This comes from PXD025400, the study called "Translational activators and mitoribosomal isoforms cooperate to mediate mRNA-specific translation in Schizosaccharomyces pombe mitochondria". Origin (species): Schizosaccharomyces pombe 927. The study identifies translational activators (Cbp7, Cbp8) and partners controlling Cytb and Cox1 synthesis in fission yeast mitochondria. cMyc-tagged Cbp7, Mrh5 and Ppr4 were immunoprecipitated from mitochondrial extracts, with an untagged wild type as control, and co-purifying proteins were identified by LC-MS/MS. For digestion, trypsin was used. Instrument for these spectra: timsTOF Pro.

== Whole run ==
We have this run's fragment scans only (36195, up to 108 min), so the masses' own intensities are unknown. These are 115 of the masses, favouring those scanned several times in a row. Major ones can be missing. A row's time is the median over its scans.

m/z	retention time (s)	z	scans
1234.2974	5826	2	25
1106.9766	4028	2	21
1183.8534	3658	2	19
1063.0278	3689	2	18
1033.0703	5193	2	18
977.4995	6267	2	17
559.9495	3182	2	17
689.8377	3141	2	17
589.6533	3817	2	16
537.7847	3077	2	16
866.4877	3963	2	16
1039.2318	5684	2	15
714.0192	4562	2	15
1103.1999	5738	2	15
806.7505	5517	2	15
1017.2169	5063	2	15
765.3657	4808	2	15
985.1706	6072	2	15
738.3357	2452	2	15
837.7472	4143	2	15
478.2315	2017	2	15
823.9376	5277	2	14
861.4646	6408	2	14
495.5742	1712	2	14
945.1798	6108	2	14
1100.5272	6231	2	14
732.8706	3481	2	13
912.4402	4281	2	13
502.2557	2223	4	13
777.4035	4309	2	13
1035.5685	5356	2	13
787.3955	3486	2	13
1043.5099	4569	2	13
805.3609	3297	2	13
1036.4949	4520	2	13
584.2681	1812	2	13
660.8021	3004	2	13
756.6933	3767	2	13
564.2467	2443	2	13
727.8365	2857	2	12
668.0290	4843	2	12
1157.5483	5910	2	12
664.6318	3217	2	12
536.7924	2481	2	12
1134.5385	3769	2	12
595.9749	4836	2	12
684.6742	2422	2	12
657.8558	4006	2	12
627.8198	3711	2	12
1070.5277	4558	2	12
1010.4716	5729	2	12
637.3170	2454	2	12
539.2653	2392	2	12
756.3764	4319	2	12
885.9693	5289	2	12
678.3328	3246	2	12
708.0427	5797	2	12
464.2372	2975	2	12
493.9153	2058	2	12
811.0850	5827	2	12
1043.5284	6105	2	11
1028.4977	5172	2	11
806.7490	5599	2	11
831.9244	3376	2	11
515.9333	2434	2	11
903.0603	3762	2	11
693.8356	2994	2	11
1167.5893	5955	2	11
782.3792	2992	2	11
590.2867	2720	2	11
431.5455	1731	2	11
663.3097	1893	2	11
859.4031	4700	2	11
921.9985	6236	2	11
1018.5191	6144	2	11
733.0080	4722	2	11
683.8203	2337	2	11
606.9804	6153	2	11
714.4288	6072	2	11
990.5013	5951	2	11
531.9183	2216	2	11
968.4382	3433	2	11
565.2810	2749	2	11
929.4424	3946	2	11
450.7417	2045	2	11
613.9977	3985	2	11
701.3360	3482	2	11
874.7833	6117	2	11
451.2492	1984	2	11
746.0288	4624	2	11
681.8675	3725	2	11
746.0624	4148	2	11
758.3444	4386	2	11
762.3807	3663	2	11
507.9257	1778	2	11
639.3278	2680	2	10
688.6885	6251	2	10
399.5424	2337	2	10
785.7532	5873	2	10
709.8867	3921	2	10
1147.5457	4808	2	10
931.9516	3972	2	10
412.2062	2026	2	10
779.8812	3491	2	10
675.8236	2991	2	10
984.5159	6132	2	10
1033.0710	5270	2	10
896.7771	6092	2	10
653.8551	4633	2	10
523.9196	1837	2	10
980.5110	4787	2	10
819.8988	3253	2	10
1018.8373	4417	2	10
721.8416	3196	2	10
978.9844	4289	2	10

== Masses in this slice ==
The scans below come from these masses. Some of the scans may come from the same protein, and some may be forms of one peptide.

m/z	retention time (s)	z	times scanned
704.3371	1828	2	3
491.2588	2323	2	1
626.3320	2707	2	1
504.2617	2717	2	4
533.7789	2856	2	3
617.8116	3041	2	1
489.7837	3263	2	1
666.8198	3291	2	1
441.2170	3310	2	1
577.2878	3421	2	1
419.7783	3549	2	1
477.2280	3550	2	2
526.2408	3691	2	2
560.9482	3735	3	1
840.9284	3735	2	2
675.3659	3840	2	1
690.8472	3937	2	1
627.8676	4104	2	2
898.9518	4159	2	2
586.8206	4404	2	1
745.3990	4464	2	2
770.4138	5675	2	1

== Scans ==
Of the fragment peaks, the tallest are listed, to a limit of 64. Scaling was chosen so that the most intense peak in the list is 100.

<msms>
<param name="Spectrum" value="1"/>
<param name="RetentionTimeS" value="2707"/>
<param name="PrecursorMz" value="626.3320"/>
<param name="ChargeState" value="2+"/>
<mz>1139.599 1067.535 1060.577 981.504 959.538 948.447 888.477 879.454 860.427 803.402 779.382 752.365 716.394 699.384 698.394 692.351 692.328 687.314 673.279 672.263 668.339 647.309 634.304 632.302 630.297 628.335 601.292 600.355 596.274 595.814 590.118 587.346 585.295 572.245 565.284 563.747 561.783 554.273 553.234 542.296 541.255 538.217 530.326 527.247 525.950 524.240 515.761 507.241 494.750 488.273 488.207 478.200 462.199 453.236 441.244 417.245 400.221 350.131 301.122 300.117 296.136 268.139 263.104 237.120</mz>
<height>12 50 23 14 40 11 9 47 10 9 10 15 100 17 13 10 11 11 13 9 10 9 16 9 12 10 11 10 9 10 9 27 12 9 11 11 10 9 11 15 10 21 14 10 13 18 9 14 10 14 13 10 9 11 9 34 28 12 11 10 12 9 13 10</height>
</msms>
Explained peaks:
mz,ion
716.394,y7
1067.535,y10
879.454,y8
417.245,y4
400.221,y4-NH3
587.346,y6
530.326,y5
350.131,internal-YEG
647.309,b6-H2O
Best hit: IASTYEGIQAAK (0.99)
From: Transaldolase (tal1, O42700)

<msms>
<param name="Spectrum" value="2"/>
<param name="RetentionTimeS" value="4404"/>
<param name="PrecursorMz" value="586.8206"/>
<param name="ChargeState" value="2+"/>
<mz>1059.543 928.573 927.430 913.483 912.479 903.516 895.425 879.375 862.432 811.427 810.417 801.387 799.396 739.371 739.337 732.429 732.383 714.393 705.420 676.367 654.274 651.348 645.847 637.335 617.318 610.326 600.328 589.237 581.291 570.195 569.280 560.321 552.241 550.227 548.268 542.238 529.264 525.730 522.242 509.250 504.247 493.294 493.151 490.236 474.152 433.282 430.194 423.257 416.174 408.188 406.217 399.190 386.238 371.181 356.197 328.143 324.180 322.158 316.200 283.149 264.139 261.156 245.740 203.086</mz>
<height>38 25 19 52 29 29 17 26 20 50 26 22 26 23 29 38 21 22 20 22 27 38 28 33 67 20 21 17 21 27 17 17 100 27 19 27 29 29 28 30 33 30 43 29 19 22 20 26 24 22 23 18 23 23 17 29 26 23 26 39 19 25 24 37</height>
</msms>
Explained peaks:
mz,ion
811.427,y6
1059.543,y8
912.479,y7
423.257,y3
261.156,b2
406.217,y6++
895.425,b7-H2O
Best hit: IFTPYQYLK (0.90)
From: Inositol hexakisphosphate and diphosphoinositol-pentakisphosphate kinase (asp1, O74429)

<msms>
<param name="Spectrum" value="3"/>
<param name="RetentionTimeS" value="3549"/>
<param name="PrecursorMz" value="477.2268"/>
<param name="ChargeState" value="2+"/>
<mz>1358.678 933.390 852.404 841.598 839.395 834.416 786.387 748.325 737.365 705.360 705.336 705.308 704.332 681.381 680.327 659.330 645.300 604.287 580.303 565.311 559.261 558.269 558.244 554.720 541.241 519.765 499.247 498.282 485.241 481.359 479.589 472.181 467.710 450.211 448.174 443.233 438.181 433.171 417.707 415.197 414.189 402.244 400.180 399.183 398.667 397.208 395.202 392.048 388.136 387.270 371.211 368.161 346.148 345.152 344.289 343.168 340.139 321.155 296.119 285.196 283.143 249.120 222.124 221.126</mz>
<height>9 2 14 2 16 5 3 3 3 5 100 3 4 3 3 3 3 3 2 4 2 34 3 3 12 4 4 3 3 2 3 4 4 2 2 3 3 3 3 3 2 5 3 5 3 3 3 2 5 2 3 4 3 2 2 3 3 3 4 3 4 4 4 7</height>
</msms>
Explained peaks:
mz,ion
705.336,y5
558.269,y4
852.404,y6
541.241,b4-H2O
221.126,a2
249.120,b2
368.161,internal-FYG
321.155,y2-NH3
395.202,y3
559.261,b4
Best hit: TFFYGYR (0.98)
From: Uncharacterized mitochondrial carrier C1442.03 (SPCC1442.03, Q76PC3)

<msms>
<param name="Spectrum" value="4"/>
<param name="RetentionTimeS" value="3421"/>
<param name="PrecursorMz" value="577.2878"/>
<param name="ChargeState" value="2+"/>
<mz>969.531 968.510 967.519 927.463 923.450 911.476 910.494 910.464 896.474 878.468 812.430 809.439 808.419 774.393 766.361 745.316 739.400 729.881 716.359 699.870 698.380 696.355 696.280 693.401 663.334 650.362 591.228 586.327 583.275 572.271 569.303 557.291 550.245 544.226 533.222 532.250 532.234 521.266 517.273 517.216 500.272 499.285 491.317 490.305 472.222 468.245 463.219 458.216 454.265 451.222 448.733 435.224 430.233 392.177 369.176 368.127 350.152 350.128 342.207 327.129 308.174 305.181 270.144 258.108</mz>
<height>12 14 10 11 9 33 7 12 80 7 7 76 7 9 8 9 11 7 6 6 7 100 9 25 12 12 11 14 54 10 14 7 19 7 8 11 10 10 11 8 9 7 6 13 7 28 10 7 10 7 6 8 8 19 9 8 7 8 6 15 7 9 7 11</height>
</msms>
Explained peaks:
mz,ion
696.355,y6
896.474,y8
809.439,y7
583.275,y5
468.245,y4
327.129,b4-H2O
258.108,b3
967.519,y9
463.219,internal-IDYA
305.181,y3
878.468,y8-H2O
451.222,y4-NH3
458.216,b5
448.733,y8++
Best hit: GEASLIDYASK (0.99)
From: Histidinol dehydrogenase (his2, Q9P777)

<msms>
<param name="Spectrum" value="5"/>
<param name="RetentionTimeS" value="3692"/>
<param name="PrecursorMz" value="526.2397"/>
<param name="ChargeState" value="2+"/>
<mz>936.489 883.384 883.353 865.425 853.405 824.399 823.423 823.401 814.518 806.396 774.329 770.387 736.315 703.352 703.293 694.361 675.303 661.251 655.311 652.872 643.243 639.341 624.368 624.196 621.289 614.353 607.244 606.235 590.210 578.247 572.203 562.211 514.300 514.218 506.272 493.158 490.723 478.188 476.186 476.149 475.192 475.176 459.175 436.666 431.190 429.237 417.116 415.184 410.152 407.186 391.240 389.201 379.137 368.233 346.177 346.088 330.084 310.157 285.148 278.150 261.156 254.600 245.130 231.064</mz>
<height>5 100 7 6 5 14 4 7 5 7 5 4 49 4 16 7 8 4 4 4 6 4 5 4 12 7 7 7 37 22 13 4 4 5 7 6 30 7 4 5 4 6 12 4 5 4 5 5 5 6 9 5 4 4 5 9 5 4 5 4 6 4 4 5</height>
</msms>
Explained peaks:
mz,ion
883.384,y7
736.315,y6
590.210,internal-PFDDD
490.723,y8++
703.293,internal-PFDDDL
621.289,y5
391.240,y3
346.088,internal-DDD
506.272,y4
493.158,internal-FDDD
643.243,b6-H2O
431.190,b4
774.329,b7
278.150,y2
661.251,b6
Best hit: APFDDDLMK (0.99)
From: Histidinol dehydrogenase (his2, Q9P777)

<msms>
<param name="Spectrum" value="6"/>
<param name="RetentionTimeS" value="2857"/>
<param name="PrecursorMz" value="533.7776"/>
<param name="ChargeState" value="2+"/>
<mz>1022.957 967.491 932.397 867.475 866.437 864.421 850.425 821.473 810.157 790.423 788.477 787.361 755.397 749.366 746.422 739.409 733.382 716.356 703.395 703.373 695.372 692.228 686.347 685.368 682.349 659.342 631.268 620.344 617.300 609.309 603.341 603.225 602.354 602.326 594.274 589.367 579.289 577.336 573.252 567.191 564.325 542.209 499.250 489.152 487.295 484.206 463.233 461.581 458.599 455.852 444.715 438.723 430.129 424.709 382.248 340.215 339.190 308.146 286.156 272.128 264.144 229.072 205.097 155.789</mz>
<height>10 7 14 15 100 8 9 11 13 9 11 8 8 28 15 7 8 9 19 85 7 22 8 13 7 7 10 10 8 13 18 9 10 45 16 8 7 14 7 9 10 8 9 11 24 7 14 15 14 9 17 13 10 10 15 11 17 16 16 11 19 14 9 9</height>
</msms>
Explained peaks:
mz,ion
866.437,y7
703.373,y6
602.326,y5
487.295,y4
685.368,y6-H2O
686.347,y6-NH3
967.491,y8
Best hit: VTYTDALQR (0.99)
From: Hid-1 family protein P19A11.07c (SPBC1346.03, Q9HDV3)

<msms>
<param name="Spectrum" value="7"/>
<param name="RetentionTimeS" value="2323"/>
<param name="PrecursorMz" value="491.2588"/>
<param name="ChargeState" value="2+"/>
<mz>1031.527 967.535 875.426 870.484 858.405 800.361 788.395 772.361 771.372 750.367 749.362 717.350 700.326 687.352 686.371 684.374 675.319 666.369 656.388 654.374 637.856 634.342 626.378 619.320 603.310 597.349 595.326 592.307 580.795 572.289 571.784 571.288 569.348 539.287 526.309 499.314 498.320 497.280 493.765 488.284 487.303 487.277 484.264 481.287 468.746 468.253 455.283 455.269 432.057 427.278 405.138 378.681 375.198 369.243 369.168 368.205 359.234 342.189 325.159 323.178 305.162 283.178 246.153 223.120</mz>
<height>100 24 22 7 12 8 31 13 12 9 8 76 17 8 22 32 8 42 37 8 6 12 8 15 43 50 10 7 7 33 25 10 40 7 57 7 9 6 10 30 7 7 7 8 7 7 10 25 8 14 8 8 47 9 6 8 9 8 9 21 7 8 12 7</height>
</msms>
Explained peaks: none made
Best hit: no confident match

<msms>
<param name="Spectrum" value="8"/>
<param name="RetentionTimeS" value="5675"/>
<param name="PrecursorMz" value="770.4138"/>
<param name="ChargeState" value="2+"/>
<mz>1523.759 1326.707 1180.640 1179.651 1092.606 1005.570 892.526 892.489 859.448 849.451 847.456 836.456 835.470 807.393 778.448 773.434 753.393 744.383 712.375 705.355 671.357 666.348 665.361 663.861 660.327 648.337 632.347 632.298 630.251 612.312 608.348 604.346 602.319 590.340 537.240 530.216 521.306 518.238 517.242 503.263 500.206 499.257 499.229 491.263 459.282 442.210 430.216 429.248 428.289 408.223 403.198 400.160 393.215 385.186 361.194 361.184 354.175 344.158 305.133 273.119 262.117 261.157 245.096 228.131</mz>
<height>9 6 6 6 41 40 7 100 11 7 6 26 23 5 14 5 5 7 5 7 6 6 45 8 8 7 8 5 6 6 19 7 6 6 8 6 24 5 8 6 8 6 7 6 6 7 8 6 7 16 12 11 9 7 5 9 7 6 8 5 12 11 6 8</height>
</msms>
Explained peaks:
mz,ion
892.489,y10
665.361,y7
1092.606,y12
1005.570,y11
521.306,y5
835.470,y9
608.348,y6
408.223,y4
778.448,y8
262.117,internal-NF
261.157,y3
361.184,b3
430.216,b4-H2O
663.861,y14++
517.242,b5-H2O
705.355,b7
648.337,b6
1179.651,y13
590.340,y6-H2O
1326.707,y14
344.158,b3-NH3
712.375,y15-NH3++
Best hit: VNFSSLGGLGSIFGGK (0.99)
From: Meiotically up-regulated gene 108 protein (mug108, O14015)

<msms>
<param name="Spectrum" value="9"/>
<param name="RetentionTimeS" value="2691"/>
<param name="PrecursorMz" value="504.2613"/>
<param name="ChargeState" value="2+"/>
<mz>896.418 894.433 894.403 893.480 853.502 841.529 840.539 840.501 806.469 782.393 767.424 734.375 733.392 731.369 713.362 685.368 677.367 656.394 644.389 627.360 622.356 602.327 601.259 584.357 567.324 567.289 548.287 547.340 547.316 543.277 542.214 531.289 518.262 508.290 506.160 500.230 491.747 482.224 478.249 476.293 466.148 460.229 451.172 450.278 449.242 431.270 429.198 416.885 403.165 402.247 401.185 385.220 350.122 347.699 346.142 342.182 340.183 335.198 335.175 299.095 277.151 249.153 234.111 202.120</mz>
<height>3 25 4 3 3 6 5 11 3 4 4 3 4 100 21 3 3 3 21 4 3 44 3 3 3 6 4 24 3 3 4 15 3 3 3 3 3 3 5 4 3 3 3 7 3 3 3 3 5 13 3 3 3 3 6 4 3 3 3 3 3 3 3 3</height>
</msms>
Explained peaks:
mz,ion
731.369,y7
602.327,y6
894.433,y8
713.362,y7-H2O
531.289,y5
402.247,y4
385.220,y4-NH3
Best hit: LYEAEGIGR (0.99)
From: Transaldolase (tal1, O42700)

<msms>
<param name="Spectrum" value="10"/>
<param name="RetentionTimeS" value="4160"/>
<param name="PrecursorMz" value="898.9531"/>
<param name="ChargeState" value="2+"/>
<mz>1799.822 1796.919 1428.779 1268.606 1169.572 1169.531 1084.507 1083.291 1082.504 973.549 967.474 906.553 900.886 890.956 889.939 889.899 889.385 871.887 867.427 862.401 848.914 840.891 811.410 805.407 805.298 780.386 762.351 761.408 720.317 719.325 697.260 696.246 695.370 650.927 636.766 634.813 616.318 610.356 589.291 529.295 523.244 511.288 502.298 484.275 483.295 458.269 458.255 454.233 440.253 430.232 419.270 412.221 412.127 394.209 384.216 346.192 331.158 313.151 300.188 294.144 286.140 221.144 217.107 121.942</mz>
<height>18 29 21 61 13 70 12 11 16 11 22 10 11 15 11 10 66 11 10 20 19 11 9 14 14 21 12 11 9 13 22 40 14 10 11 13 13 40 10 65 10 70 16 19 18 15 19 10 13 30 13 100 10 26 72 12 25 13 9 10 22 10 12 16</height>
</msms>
Explained peaks:
mz,ion
412.221,b5-H2O
511.288,b6-H2O
1169.531,y11
529.295,b6
1268.606,y12
610.356,b7-H2O
430.232,b5
331.158,b4
967.474,y9
1082.504,y10
313.151,b4-H2O
634.813,y12++
889.939,precursor-H2O++
Best hit: ATGTVVVSDTGDFESIAK (0.90)
From: Transaldolase (tal1, O42700)

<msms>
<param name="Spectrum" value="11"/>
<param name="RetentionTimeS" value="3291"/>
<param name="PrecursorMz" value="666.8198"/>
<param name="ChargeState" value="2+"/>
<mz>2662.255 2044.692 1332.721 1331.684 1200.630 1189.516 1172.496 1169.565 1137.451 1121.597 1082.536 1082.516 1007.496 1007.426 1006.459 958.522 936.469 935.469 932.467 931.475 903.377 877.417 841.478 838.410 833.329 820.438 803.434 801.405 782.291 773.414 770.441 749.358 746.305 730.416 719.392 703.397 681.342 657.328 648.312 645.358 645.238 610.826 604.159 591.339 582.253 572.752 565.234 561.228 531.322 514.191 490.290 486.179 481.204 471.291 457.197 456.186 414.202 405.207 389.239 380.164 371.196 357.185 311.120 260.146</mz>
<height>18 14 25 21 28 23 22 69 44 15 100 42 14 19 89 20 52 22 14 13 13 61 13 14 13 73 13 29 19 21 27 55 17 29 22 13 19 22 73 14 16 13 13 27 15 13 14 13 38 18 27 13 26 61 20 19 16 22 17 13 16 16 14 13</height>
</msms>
Explained peaks:
mz,ion
1082.536,y9
820.438,y7
1169.565,y10
591.339,y5
490.290,y4
719.392,y6
935.469,y8
389.239,y3
380.164,b3-H2O
Best hit: YSFDTQTTIEK (0.99)
From: Transaldolase (tal1, O42700)

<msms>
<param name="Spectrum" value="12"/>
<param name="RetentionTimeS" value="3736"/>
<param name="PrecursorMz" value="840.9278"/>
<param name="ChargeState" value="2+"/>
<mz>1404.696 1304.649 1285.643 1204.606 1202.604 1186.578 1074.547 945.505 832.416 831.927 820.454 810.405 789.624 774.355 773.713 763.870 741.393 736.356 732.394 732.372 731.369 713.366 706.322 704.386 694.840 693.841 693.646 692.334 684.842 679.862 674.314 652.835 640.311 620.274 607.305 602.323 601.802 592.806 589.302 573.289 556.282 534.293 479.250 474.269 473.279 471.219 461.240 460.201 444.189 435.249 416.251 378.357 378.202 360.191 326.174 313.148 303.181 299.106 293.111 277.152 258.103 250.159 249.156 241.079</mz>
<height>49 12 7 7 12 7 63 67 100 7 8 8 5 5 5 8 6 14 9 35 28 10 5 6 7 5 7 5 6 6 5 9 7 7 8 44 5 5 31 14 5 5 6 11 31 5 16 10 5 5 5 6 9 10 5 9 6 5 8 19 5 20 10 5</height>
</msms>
Explained peaks:
mz,ion
832.416,y7
945.505,y8
1074.547,y9
1404.696,y12
602.323,y5
473.279,y4
589.302,b5-H2O
731.369,y6
277.152,b2
461.240,b4-H2O
736.356,b6
1202.604,y10
460.201,internal-TTQE
249.156,a2
360.191,b3-H2O
713.366,y6-H2O
378.202,b3
607.305,b5
831.927,precursor-H2O++
1285.643,y11-H2O
479.250,b4
303.181,y2
601.802,y10++
592.806,y10-H2O++
693.841,y12-H2O++
Best hit: YITTQELTEEGIQR (0.99)
From: Histidinol dehydrogenase (his2, Q9P777)

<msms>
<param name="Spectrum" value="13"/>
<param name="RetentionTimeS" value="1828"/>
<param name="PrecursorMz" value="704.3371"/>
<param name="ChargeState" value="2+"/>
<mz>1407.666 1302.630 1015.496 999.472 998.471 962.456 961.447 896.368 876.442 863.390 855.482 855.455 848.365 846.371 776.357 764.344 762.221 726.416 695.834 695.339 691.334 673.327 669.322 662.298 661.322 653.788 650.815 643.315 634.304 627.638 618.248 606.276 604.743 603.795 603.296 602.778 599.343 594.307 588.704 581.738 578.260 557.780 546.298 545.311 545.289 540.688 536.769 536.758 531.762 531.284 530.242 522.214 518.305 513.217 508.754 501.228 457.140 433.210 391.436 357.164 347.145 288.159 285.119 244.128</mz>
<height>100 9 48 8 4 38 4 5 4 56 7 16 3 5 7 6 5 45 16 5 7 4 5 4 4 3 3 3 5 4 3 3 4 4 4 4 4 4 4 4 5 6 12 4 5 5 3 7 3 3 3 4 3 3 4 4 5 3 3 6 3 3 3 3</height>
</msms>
Explained peaks:
mz,ion
1407.666,precursor
863.390,y8
962.456,y9
695.834,precursor-NH3++
546.298,y5
776.357,y7
846.371,y8-NH3
545.289,b5
695.339,precursor-H2O++
603.795,y11++ 13C
603.296,y11++
661.322,y6
433.210,y4
536.769,y10-H2O++
643.315,y6-H2O
Best hit: TTDKVSDDINSGR (0.99)
From: Uncharacterized mitochondrial carrier C1442.03 (SPCC1442.03, Q76PC3)

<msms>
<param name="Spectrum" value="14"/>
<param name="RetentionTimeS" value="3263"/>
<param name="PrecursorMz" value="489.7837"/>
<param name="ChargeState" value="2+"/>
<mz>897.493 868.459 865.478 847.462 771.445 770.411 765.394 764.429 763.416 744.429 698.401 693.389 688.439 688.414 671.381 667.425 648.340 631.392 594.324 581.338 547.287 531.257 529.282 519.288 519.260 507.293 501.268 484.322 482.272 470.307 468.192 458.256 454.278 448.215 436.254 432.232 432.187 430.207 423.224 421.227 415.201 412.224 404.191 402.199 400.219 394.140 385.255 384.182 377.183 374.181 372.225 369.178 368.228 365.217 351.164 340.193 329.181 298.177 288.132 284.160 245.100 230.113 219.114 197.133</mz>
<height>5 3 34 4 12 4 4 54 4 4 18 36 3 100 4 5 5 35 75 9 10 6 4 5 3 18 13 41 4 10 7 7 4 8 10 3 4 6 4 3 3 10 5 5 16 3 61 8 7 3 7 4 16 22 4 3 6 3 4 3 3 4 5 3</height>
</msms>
Explained peaks:
mz,ion
865.478,y9
365.217,y3
507.293,y5
436.254,y4
847.462,y9-H2O
284.160,b3-H2O
Best hit: LSTGIAAFAK (0.85) / LTSGIAAFAK (0.05)
From: Transaldolase (tal1, O42700)
Likely also present: SGM(+15.99)GFVPLR (2+), giving y3 385.255, y4 484.322, y5 631.392, y6 688.414

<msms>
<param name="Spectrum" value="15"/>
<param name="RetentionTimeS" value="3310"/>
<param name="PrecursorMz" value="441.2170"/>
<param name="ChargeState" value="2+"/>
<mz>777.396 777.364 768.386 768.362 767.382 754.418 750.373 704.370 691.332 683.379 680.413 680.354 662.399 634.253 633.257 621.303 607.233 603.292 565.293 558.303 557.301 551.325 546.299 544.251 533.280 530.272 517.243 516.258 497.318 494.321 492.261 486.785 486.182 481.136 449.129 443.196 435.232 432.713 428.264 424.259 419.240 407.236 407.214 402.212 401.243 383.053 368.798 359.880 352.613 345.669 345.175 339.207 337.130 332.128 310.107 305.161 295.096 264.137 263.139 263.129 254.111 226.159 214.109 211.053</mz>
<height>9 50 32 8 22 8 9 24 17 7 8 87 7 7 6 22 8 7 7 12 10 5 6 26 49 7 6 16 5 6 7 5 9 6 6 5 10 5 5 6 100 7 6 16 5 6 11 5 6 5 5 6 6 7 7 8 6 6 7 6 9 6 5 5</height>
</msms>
Explained peaks:
mz,ion
419.240,y3
680.354,y5
533.280,y4
767.382,y6
402.212,y3-NH3
516.258,y4-NH3
305.161,y2-NH3
332.128,b3-NH3
Best hit: NSFNPFR (0.99)
From: Dol-P-Man:Man(5)GlcNAc(2)-PP-Dol alpha-1,3-mannosyltransferase (alg3, Q9Y7I4)

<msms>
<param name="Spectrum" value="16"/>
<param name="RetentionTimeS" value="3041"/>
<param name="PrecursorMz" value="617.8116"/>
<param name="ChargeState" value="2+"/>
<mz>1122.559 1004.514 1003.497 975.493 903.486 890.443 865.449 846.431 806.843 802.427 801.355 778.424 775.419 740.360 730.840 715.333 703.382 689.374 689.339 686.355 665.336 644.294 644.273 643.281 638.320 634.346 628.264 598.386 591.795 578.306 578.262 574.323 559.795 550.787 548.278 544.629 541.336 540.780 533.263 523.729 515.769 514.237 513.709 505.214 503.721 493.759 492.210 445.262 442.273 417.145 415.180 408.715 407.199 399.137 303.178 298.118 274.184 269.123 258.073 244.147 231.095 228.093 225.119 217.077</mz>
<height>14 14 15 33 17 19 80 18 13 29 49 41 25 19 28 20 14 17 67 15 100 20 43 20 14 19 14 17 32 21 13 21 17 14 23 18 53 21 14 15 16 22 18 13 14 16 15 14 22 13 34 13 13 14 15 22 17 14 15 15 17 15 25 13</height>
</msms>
Explained peaks:
mz,ion
689.339,y6
415.180,b4-H2O
802.427,y7
574.323,y5
643.281,b6-H2O
231.095,b2
903.486,y8
493.759,y9-H2O++
1004.514,y9
Best hit: TETTIDELANK (0.99)
From: Histone acetyltransferase mst1 (mst1, O94446)

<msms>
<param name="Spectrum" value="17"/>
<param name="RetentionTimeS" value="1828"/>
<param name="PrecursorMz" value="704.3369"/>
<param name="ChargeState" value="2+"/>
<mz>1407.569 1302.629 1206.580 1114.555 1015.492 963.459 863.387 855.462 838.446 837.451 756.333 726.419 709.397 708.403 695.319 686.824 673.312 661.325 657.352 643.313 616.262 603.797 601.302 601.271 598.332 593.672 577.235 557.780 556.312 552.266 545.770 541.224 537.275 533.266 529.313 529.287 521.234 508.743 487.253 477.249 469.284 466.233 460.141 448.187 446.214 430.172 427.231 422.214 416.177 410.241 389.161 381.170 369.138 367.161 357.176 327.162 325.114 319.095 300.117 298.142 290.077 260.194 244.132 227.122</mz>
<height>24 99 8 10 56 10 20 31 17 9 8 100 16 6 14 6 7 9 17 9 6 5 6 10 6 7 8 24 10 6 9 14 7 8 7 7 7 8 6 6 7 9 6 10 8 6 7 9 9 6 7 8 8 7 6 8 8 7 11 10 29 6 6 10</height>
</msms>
Explained peaks:
mz,ion
863.387,y8
300.117,b3-H2O
545.770,y10++
661.325,y6
643.313,y6-H2O
537.275,y10-NH3++
Best hit: TTDKVSDDINSGR (0.90)
From: Uncharacterized mitochondrial carrier C1442.03 (SPCC1442.03, Q76PC3)

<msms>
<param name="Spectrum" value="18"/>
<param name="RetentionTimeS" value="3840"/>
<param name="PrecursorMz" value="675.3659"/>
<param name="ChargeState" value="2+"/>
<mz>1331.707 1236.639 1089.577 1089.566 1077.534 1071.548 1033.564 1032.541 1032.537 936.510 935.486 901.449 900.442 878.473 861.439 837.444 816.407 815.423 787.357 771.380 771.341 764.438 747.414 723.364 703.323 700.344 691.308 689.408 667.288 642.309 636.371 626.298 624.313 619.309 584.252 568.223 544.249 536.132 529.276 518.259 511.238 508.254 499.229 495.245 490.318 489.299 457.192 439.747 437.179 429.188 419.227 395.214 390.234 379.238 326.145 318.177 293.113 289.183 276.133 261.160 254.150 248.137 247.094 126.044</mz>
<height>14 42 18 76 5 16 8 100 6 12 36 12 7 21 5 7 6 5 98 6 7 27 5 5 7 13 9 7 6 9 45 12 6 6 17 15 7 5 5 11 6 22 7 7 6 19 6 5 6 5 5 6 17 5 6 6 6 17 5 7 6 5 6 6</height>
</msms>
Explained peaks:
mz,ion
1032.541,y10
1089.566,y11
636.371,y6
1236.639,y12
935.486,y9
764.438,y7
878.473,y8
489.299,y5
390.234,y4
289.183,y3
1071.548,y11-H2O
261.160,b2
544.249,internal-PGNQF
318.177,b3
326.145,internal-GPGN
747.414,y7-NH3
861.439,b8
439.747,y8++
248.137,internal-QF-CO
419.227,internal-FVTA
276.133,internal-QF
Best hit: IFGPGNQFVTAAK (0.99)
From: Histidinol dehydrogenase (his2, Q9P777)

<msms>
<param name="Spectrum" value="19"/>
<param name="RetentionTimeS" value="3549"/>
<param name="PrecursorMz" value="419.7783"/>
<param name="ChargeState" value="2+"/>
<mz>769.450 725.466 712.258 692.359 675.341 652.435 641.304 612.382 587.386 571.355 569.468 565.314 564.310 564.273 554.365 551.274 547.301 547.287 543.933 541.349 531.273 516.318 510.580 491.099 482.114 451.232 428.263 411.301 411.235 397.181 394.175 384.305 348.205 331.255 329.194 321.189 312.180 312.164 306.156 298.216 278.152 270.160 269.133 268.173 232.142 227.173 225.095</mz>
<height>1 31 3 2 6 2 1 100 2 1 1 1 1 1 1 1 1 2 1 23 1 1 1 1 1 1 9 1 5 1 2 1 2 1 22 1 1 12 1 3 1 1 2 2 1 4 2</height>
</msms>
Explained peaks:
mz,ion
612.382,y6
725.466,y7
541.349,y5
329.194,y3
312.164,y3-NH3
428.263,y4
411.235,y4-NH3
227.173,b2
298.216,b3
232.142,y2
411.301,b4
Best hit: ILAIVPGR (0.99)
From: Transaldolase (tal1, O42700)

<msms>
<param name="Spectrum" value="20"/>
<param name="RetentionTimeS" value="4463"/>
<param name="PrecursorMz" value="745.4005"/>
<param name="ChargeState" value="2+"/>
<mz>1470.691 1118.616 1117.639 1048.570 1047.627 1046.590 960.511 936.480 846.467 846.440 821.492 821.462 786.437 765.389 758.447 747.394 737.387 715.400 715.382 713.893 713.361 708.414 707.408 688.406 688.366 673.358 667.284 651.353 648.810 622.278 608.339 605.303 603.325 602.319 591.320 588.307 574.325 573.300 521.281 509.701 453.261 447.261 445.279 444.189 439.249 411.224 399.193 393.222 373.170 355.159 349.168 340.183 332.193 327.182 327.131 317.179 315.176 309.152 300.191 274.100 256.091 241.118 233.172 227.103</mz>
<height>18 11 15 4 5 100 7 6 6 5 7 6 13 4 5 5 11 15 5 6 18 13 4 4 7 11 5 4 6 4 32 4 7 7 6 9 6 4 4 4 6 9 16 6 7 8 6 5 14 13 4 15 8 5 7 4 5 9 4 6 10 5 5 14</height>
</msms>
Explained peaks:
mz,ion
1046.590,y9
608.339,y5
445.279,y4
1117.639,y10
715.400,internal-PEIVYI
373.170,b4
355.159,b4-H2O
256.091,b3-H2O
447.261,internal-VYIA
332.193,y3
411.224,internal-APEI
602.319,internal-PEIVY
274.100,b3
591.320,y5-NH3
765.389,b8-H2O
707.408,y6
Best hit: DGTVAPEIVYIANK (0.99)
From: Histidinol dehydrogenase (his2, Q9P777)

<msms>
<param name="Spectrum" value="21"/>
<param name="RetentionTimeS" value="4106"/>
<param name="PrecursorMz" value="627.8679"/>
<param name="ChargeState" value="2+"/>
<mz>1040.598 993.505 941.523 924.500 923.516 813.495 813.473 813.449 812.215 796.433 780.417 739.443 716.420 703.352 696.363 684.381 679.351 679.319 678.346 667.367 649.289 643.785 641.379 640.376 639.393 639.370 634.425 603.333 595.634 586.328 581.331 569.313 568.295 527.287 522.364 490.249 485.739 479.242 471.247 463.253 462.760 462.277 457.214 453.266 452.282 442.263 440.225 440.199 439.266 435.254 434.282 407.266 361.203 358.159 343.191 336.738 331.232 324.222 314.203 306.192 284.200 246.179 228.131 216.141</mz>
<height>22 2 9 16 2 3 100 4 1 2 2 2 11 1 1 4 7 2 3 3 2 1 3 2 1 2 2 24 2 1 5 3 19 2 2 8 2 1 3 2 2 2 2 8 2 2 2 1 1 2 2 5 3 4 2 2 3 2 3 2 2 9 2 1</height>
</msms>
Explained peaks:
mz,ion
813.473,y7
603.333,y5
1040.598,y9
568.295,internal-PIIED
924.500,y8-NH3
716.420,y6
941.523,y8
246.179,y2
453.266,internal-PIIE
490.249,y4
358.159,internal-IED
667.367,internal-PIIEDV
361.203,y3
314.203,b3
442.263,b4
462.760,y8-NH3++
923.516,y8-H2O
452.282,internal-QPII
343.191,y3-H2O
796.433,y7-NH3
228.131,internal-VQ
Best hit: TIVQPIIEDVK (0.99)
From: Histidinol dehydrogenase (his2, Q9P777)

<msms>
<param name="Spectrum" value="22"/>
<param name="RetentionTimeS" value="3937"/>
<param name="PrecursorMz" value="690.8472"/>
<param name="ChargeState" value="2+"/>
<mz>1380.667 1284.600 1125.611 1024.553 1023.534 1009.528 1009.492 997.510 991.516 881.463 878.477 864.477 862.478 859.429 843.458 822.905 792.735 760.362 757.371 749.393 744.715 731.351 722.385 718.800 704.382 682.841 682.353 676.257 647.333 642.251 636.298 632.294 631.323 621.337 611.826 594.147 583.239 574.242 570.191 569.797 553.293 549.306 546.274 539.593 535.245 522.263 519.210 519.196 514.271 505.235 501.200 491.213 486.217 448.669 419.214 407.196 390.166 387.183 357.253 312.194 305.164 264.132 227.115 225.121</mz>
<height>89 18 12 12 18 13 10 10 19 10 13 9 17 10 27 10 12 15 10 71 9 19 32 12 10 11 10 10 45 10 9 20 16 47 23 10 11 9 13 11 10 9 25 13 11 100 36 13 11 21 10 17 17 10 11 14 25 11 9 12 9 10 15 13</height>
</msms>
Explained peaks:
mz,ion
522.263,y4
749.393,y6
621.337,y5
519.210,b4
390.166,b3
505.235,y4-NH3
632.294,b5
991.516,y8
862.478,y7
491.213,a4
760.362,b6
859.429,b7
501.200,b4-H2O
Best hit: PEYEIQVPSYR (0.99)
From: Histidinol dehydrogenase (his2, Q9P777)

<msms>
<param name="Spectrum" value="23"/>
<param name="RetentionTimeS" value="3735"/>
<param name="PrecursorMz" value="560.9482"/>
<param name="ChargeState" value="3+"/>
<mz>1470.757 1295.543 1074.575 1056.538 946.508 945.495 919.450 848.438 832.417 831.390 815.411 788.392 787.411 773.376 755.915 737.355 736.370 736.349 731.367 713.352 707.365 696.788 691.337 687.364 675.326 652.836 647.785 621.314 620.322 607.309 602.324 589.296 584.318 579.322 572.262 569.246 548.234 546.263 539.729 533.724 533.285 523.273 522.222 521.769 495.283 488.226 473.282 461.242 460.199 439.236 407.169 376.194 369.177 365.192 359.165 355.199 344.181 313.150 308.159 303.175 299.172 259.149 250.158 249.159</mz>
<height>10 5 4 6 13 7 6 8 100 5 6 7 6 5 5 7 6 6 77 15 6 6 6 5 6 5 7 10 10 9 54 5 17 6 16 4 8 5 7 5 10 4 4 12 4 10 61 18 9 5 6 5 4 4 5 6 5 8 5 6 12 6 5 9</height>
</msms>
Same neutral mass as scan 12, at another charge and at about the same time. Recurring here: that scan's b5, b6, y2, y4, y5, y6, y7 and y8.
Explained peaks:
mz,ion
832.417,y7
731.367,y6
473.282,y4
602.324,y5
461.242,b4-H2O
584.318,y5-H2O
713.352,y6-H2O
299.172,internal-GIQ
249.159,a2
607.309,b5
945.495,y8
736.349,b6
1056.538,y9-H2O
303.175,y2
344.181,internal-ELT
589.296,b5-H2O
Best hit: YITTQELTEEGIQR (0.99)
From: Histidinol dehydrogenase (his2, Q9P777)

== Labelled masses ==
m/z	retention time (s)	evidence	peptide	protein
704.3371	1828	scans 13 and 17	TTDKVSDDINSGR	SPCC1442.03
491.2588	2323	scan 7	unknown	-
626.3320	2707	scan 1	IASTYEGIQAAK	tal1
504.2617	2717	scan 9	LYEAEGIGR	tal1
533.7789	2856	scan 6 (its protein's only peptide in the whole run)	VTYTDALQR	SPBC1346.03 (rests on one peptide)
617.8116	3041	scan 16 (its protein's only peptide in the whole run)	TETTIDELANK	mst1 (rests on one peptide)
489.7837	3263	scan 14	LSTGIAAFAK	tal1
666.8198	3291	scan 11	YSFDTQTTIEK	tal1
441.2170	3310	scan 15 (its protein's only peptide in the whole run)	NSFNPFR	alg3 (rests on one peptide)
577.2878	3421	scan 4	GEASLIDYASK	his2
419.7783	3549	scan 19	ILAIVPGR	tal1
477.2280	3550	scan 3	TFFYGYR	SPCC1442.03
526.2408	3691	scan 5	APFDDDLMK	his2
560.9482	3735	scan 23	YITTQELTEEGIQR	his2
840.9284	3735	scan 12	YITTQELTEEGIQR	his2
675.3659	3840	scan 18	IFGPGNQFVTAAK	his2
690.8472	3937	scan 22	PEYEIQVPSYR	his2
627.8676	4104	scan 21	TIVQPIIEDVK	his2
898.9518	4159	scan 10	ATGTVVVSDTGDFESIAK	tal1
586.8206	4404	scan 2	IFTPYQYLK	asp1
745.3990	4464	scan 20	DGTVAPEIVYIANK	his2
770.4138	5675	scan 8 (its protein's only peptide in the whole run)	VNFSSLGGLGSIFGGK	mug108 (rests on one peptide)

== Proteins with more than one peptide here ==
- Scans 1, 9, 10, 11, 14 and 19: 6 peptides of Transaldolase (tal1, O42700). These scans cover residues 9-26, 85-92, 101-111, 118-126, 133-144 and 298-307 of its 322 residues.
- Scans 3, 13 and 17: 2 peptides of Uncharacterized mitochondrial carrier C1442.03 (SPCC1442.03, Q76PC3). These scans cover residues 173-179 and 248-260 of its 338 residues.
- Scans 4, 5, 12, 18, 20, 21, 22 and 23: 7 peptides of Histidinol dehydrogenase (his2, Q9P777). These scans cover residues 2-12, 37-47, 50-60, 73-81, 168-181, 212-224 and 398-411 of its 439 residues.